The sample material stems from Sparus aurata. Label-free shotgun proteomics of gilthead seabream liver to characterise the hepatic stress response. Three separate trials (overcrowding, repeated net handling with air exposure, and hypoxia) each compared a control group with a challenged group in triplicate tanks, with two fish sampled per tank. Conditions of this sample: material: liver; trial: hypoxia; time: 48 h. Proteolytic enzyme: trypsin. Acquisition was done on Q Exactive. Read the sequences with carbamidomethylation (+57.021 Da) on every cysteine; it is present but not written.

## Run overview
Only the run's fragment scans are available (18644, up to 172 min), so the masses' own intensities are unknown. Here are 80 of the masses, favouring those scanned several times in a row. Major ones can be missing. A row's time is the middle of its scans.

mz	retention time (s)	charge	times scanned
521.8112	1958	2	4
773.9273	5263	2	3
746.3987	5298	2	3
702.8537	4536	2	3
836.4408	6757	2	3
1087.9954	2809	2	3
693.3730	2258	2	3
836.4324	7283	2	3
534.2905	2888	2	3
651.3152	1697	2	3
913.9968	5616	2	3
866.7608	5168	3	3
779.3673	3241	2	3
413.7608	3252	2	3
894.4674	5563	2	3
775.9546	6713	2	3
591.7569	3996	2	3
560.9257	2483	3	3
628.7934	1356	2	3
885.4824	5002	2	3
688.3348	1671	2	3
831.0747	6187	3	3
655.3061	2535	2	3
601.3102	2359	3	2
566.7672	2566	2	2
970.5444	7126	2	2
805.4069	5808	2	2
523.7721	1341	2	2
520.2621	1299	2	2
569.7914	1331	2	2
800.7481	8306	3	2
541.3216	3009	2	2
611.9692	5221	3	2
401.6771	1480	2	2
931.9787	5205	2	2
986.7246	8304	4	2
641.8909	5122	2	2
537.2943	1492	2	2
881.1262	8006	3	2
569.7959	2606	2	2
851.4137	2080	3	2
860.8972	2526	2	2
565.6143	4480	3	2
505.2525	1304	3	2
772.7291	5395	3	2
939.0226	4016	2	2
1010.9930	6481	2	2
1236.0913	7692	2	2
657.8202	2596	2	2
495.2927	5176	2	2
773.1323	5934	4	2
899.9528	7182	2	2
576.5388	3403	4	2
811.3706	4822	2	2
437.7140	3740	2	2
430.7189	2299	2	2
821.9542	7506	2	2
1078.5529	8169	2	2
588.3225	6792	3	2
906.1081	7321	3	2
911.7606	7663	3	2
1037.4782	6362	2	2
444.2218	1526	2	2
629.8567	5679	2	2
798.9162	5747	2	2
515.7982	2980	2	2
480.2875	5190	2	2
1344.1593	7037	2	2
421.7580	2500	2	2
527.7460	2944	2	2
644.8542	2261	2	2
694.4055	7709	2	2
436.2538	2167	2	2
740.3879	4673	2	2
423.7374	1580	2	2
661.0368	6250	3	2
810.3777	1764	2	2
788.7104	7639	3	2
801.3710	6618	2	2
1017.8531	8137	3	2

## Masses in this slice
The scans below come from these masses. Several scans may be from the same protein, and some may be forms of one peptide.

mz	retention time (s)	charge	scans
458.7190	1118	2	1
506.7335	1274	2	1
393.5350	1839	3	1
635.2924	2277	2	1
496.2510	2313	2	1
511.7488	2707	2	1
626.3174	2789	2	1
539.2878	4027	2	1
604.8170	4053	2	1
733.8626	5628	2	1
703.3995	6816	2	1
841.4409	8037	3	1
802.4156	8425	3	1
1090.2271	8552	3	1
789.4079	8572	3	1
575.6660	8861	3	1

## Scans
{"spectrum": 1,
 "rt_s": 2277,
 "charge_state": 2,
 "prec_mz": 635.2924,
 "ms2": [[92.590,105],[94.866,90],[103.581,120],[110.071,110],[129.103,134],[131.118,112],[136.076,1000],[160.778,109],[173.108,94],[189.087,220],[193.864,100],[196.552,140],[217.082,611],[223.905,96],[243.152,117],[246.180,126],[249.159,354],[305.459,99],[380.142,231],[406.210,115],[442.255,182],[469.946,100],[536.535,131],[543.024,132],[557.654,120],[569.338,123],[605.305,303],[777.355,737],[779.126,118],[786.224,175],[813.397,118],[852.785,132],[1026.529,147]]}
Peptide matches:
1. SEYIGDGAACVK 0.99
Protein: a variant or close relative of Complement C3-like (LOC115582874, A0A671YQN5)
Peaks accounted for: 129.103 [y1-H2O], 136.076 [imm. Y], 189.087 [a2], 217.082 [b2], 246.180 [y2], 380.142 [b3], 406.210 [y3], 605.305 [y6], 777.355 [y8]

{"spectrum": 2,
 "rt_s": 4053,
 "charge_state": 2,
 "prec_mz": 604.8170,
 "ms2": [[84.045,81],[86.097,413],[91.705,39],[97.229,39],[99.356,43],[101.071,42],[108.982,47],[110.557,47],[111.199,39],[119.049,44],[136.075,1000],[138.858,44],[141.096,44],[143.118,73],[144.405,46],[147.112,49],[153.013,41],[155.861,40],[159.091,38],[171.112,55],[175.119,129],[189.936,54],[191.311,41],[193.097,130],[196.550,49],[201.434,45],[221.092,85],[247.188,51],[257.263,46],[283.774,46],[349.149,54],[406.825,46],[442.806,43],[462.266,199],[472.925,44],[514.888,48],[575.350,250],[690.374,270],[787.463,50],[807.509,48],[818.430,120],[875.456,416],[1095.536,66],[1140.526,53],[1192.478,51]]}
Peptide matches:
1. LGYGQDLSLSR 0.99
Protein: Metalloendopeptidase (LOC115586111, A0A671X9Q6)
Peaks accounted for: 84.045 [imm. Q-NH3], 86.097 [imm. L/I], 101.071 [imm. Q], 136.075 [imm. Y], 143.118 [a2], 171.112 [b2], 175.119 [y1], 193.097 [internal GY-CO], 221.092 [internal GY], 349.149 [internal YGQ], 462.266 [y4], 575.350 [y5], 690.374 [y6], 818.430 [y7], 875.456 [y8], 1095.536 [y10]

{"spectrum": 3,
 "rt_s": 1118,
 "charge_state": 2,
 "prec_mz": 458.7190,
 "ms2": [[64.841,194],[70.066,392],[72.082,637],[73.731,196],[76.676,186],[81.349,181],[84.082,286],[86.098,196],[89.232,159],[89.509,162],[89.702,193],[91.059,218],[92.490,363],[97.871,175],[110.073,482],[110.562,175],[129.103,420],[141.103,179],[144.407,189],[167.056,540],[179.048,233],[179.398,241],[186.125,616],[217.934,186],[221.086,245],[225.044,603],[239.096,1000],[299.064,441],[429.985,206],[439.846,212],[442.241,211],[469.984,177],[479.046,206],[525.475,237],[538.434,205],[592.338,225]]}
Peptide matches:
1. KHAEM[+15.9949]ER 0.60
Protein: Peroxisomal membrane protein PEX13 (PEX13, A0A671VQ42), if the peptide is right
Peaks accounted for: 84.082 [imm. K-NH3], 110.073 [imm. H]

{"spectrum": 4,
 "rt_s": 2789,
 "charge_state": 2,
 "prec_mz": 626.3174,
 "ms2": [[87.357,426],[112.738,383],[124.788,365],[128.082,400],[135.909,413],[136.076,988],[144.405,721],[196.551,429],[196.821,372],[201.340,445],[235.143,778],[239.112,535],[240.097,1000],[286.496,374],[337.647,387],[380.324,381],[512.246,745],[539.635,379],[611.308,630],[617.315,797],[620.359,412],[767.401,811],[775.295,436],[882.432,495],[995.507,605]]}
Peptide matches:
1. QQLDGVVYSSR 0.99
Protein: Renalase, FAD-dependent amine oxidase (RNLS, A0A671XG29)
Peaks accounted for: 136.076 [imm. Y], 239.112 [b2-H2O], 240.097 [b2-NH3], 512.246 [y4], 611.308 [y5], 617.315 [p-H2O++], 767.401 [y7], 882.432 [y8], 995.507 [y9]

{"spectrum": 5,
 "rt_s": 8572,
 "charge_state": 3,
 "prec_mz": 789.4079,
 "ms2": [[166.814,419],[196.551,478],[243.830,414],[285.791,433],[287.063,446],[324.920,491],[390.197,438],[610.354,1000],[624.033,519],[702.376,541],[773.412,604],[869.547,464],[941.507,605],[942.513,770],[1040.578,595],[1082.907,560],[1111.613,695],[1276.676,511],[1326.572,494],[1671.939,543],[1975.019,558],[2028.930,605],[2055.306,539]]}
Peptide matches:
1. LPALTNPYAVAMTSYALAQENK 0.90
Protein: Complement C3-like (LOC115582874, A0A671YQN5)
Peaks accounted for: 390.197 [y3], 610.354 [b6], 702.376 [y6], 773.412 [y7], 941.507 [b9], 1040.578 [b10], 1111.613 [b11]

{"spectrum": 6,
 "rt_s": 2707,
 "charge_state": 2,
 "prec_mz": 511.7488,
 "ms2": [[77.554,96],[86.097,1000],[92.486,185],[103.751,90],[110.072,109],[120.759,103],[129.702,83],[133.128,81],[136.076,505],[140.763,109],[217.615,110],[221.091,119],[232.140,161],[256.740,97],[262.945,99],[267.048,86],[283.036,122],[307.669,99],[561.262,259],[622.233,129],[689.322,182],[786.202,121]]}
Peptide matches:
1. YGIQDVDGR 0.99
Protein: Dehydrogenase/reductase (SDR family) member 1 (DHRS1, A0A671XF69)
Peaks accounted for: 86.097 [imm. L/I], 136.076 [imm. Y], 221.091 [b2], 232.140 [y2], 561.262 [y5], 689.322 [y6]

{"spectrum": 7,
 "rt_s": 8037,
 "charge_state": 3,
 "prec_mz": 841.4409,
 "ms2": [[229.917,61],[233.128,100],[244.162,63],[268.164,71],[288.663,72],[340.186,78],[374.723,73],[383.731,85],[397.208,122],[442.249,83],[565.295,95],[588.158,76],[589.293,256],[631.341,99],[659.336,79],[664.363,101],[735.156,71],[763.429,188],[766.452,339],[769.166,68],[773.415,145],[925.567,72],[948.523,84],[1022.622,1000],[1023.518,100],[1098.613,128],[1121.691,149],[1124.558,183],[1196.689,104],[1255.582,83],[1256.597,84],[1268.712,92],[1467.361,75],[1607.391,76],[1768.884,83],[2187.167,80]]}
Against scan 5, the neutral mass is about 156.10 Da heavier. Shared peaks include scan 5's y7. Shifted by that mass: that scan's b6 to 766.452 (b7 here), b10 to 1196.689 (b11 here).
Peptide matches:
1. RLPALTNPYAVAMTSYALAQENK 0.90
Protein: Complement C3-like (LOC115582874, A0A671YQN5)
Peaks accounted for: 374.723 [b7-H2O++], 383.731 [b7++], 589.293 [y5], 766.452 [b7], 773.415 [y7], 1023.518 [y9], 1124.558 [y10], 1196.689 [b11], 1255.582 [y11]
Likely interfering peptide: GPLEYVPPAAVEVVLK (2+, m/z 840.98): 268.164 [b3], 397.208 [b4], 659.336 [b6], 925.567 [y9], 1022.622 [y10], 1121.691 [y11]

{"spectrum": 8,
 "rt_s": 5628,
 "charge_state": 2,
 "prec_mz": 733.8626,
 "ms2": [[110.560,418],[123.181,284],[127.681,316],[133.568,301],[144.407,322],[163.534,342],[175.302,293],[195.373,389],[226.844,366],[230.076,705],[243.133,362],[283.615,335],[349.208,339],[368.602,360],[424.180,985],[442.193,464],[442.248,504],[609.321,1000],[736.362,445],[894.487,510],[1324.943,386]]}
Peptide matches:
1. [-17.0265]-QASATMTALPYTTK 0.90
Protein: Complement C3-like (LOC115582874, A0A671YQN5)
Peaks accounted for: 349.208 [y3], 424.180 [b5-H2O], 442.193 [b5], 609.321 [y5], 894.487 [y8]

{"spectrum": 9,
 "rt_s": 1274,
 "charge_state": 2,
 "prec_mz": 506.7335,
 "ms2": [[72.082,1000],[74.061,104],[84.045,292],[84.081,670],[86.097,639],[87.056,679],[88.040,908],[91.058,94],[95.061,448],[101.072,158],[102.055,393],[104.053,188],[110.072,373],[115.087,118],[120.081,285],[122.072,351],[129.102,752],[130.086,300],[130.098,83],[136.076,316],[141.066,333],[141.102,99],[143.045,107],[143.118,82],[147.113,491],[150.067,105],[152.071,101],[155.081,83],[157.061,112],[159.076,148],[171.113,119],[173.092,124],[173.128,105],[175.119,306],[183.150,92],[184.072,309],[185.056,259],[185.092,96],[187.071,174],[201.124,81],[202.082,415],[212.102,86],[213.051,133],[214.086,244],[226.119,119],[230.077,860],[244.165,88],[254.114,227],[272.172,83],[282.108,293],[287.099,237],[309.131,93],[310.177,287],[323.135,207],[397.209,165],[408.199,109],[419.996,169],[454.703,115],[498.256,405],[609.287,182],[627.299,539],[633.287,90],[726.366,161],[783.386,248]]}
Peptide matches:
1. NDGVETSYK 0.99
Protein: Complement C3-like (LOC115582874, A0A671YQN5)
Peaks accounted for: 72.082 [imm. V], 74.061 [imm. T], 84.045 [imm. E-H2O], 84.081 [imm. K-NH3], 87.056 [a1], 88.040 [imm. D], 102.055 [imm. E], 129.102 [y1-H2O], 130.086 [y1-NH3], 136.076 [imm. Y], 147.113 [y1], 202.082 [a2], 213.051 [b2-NH3], 230.077 [b2], 287.099 [b3], 310.177 [y2], 397.209 [y3], 498.256 [y4], 609.287 [y5-H2O], 627.299 [y5], 726.366 [y6], 783.386 [y7]

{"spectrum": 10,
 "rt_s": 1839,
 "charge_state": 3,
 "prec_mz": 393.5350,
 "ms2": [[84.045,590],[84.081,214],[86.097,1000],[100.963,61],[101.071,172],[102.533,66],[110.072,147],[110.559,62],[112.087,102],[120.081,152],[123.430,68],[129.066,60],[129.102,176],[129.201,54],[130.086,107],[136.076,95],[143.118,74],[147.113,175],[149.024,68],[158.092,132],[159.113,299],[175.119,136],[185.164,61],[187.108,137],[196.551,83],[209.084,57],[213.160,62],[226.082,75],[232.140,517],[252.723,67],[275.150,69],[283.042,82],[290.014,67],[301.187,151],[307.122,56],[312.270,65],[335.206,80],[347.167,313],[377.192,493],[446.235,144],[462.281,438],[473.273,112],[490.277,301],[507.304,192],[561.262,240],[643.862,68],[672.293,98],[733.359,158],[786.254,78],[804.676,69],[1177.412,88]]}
Compared with scan 6, the neutral mass is about 156.10 Da heavier. Recurring here: scan 6's y2 and y5. Moved by the same mass: scan 6's b2 to 377.192 (b3 here).
Peptide matches:
1. RYGIQDVDGR 0.99
Protein: Dehydrogenase/reductase (SDR family) member 1 (DHRS1, A0A671XF69)
Peaks accounted for: 84.045 [imm. Q-NH3], 86.097 [imm. L/I], 101.071 [imm. Q], 112.087 [imm. R-NH3], 136.076 [imm. Y], 158.092 [y1-NH3], 175.119 [y1], 232.140 [y2], 347.167 [y3], 377.192 [b3], 446.235 [y4], 462.281 [a4], 490.277 [b4], 561.262 [y5], 672.293 [y6-NH3], 733.359 [b6]

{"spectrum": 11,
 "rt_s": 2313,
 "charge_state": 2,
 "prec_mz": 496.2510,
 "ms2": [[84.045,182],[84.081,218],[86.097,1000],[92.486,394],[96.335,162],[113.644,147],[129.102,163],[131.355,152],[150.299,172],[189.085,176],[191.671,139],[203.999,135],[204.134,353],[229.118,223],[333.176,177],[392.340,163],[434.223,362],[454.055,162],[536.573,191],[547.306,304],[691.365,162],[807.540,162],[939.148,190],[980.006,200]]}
Peptide matches:
1. ESLDLTEGK 0.99
Protein: Complement C3-like (LOC115582874, A0A671YQN5)
Peaks accounted for: 84.045 [imm. E-H2O], 84.081 [imm. K-NH3], 86.097 [imm. L/I], 129.102 [y1-H2O], 189.085 [a2], 204.134 [y2], 229.118 [internal LD], 333.176 [y3], 434.223 [y4], 547.306 [y5]

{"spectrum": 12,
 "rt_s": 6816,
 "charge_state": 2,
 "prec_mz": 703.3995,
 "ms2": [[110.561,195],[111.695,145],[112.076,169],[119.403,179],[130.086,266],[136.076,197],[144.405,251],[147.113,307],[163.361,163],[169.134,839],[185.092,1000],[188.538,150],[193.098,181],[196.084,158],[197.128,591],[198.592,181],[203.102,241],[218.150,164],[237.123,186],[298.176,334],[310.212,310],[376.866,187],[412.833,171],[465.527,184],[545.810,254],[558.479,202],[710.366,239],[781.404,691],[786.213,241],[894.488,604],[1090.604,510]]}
Peptide matches:
1. TTLPVIAATYLDK 0.99
Protein: Complement C3-like (LOC115582874, A0A671YQN5)
Peaks accounted for: 130.086 [y1-NH3], 136.076 [imm. Y], 147.113 [y1], 169.134 [internal PV-CO], 185.092 [b2-H2O], 197.128 [internal PV], 203.102 [b2], 298.176 [b3-H2O], 310.212 [internal LPV], 545.810 [y10++], 710.366 [y6], 781.404 [y7], 894.488 [y8], 1090.604 [y10]

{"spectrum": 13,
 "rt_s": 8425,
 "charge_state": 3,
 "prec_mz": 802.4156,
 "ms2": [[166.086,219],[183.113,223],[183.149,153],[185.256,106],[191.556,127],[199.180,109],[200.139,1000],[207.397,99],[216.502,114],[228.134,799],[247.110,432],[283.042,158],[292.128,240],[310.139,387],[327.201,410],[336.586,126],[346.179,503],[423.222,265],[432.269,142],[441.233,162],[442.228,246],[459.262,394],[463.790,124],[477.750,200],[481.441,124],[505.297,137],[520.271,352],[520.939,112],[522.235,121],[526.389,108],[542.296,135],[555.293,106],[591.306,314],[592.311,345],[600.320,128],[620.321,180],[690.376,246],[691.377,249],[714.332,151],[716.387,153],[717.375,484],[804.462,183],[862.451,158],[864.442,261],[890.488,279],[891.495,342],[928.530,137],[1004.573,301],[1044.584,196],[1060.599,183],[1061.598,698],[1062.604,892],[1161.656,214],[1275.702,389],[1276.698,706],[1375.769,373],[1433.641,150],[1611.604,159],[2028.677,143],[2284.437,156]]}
Peptide matches:
1. VM[+15.9949]VIPSLSEAEAANLFPN[+0.9840]GVTTK 0.90
Protein: Peroxiredoxin-6 (prdx6, A0A671V7L5)
Peaks accounted for: 183.113 [b2-CH4SO], 247.110 [b2], 346.179 [b3], 459.262 [b4], 505.297 [y5], 620.321 [y6], 717.375 [y7], 864.442 [y8]

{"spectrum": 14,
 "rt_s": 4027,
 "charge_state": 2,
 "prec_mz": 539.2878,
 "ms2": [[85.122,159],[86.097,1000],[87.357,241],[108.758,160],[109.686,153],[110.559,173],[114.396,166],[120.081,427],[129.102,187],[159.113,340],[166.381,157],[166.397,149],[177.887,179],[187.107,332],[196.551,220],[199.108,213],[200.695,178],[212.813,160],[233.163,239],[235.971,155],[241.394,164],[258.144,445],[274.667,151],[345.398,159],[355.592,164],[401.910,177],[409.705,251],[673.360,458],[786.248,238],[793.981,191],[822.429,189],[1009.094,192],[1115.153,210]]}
Peptide matches:
1. SVAFPSIGSGR 0.90
Protein: MacroH2A.1 histone (MACROH2A1, A0A671Y4B6)
Peaks accounted for: 86.097 [imm. L/I], 120.081 [imm. F], 159.113 [a2], 187.107 [b2], 258.144 [b3], 673.360 [y7]

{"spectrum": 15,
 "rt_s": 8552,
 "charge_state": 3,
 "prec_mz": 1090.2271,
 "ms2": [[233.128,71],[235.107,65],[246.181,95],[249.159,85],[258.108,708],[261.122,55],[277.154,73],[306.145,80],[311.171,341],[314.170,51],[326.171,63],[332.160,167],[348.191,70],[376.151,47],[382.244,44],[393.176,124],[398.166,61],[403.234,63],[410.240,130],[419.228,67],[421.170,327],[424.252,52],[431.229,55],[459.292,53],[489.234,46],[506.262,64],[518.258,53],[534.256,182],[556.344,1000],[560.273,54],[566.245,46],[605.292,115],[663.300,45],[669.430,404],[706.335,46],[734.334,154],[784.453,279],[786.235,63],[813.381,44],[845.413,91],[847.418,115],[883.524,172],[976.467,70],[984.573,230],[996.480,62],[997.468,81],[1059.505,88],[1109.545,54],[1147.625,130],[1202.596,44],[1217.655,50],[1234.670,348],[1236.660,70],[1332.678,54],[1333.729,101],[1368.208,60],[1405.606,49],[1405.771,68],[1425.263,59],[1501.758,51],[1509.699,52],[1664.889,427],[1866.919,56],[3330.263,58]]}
Peptide matches:
1. DAAYLAELETLDNGKPYAVSYTVDIPNVVK 0.99
Protein: aldehyde dehydrogenase (NAD(+)) (ALDH2, A0A671XID6)
Peaks accounted for: 233.128 [internal PY-CO], 235.107 [internal AY], 246.181 [y2], 249.159 [internal YL-CO], 258.108 [b3], 261.122 [internal PY], 277.154 [internal YL], 306.145 [internal AAY], 311.171 [internal PNV], 314.170 [internal LAE], 326.171 [internal DIP], 332.160 [internal PYA], 348.191 [internal AYL], 393.176 [a4], 410.240 [internal PNVV], 419.228 [internal AAYL], 421.170 [b4], 424.252 [internal IPNV], 431.229 [internal PYAV], 459.292 [y4], 506.262 [a5], 518.258 [internal PYAVS], 534.256 [b5], 556.344 [y5], 605.292 [b6], 669.430 [y6], 706.335 [a7], 734.334 [b7], 784.453 [y7], 847.418 [b8], 883.524 [y8], 976.467 [b9], 984.573 [y9], 1059.505 [b10-H2O], 1147.625 [y10], 1234.670 [y11], 1332.678 [y24++], 1333.729 [y12], 1368.208 [y25++], 1664.889 [y15]

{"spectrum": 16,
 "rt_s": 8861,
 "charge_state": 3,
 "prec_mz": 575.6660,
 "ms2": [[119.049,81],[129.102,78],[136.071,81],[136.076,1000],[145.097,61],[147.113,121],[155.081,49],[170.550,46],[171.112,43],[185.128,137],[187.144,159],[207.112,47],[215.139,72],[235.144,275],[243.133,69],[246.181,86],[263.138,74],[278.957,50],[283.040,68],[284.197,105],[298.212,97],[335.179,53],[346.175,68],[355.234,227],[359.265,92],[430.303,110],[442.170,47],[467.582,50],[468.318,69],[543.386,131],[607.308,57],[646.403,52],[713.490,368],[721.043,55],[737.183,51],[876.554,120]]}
Peptide matches:
1. VYTLEATAYGLLALVK 0.99
Protein: Complement C3-like (LOC115582874, A0A671YQN5)
Peaks accounted for: 129.102 [y1-H2O], 136.076 [imm. Y], 147.113 [y1], 171.112 [internal GL], 185.128 [internal LA], 187.144 [internal TL-CO], 215.139 [internal TL], 235.144 [a2], 243.133 [internal LE], 246.181 [y2], 263.138 [b2], 284.197 [internal GLL], 298.212 [internal LLA], 346.175 [b3-H2O], 355.234 [internal GLLA], 359.265 [y3], 430.303 [y4], 543.386 [y5], 713.490 [y7], 876.554 [y8]

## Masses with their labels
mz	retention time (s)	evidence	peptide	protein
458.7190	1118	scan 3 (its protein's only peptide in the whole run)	KHAEM[+15.9949]ER (uncertain)	PEX13, if the peptide is right (rests on one peptide)
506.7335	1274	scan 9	NDGVETSYK	Complement C3-like (A0A671YQN5)
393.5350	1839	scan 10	RYGIQDVDGR	DHRS1
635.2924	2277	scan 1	SEYIGDGAACVK	a variant or close relative of Complement C3-like (A0A671YQN5)
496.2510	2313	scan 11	ESLDLTEGK	Complement C3-like (A0A671YQN5)
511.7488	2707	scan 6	YGIQDVDGR	DHRS1
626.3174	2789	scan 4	QQLDGVVYSSR	RNLS
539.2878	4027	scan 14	SVAFPSIGSGR	MACROH2A1
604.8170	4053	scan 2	LGYGQDLSLSR	Metalloendopeptidase (A0A671X9Q6)
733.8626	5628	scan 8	[-17.0265]-QASATMTALPYTTK	Complement C3-like (A0A671YQN5)
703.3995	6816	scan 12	TTLPVIAATYLDK	Complement C3-like (A0A671YQN5)
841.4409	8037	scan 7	RLPALTNPYAVAMTSYALAQENK	Complement C3-like (A0A671YQN5)
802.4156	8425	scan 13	VM[+15.9949]VIPSLSEAEAANLFPN[+0.9840]GVTTK	prdx6
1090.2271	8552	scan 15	DAAYLAELETLDNGKPYAVSYTVDIPNVVK	ALDH2
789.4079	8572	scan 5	LPALTNPYAVAMTSYALAQENK	Complement C3-like (A0A671YQN5)
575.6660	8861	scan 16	VYTLEATAYGLLALVK	Complement C3-like (A0A671YQN5)

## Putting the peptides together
- Scans 1, 5, 7, 8, 9, 11, 12 and 16: 8 peptides of Complement C3-like (LOC115582874, A0A671YQN5) or of its close relatives.
- Scans 6 and 10: 2 peptides of Dehydrogenase/reductase (SDR family) member 1 (DHRS1, A0A671XF69). These scans cover residues 258-267 of its 310 residues.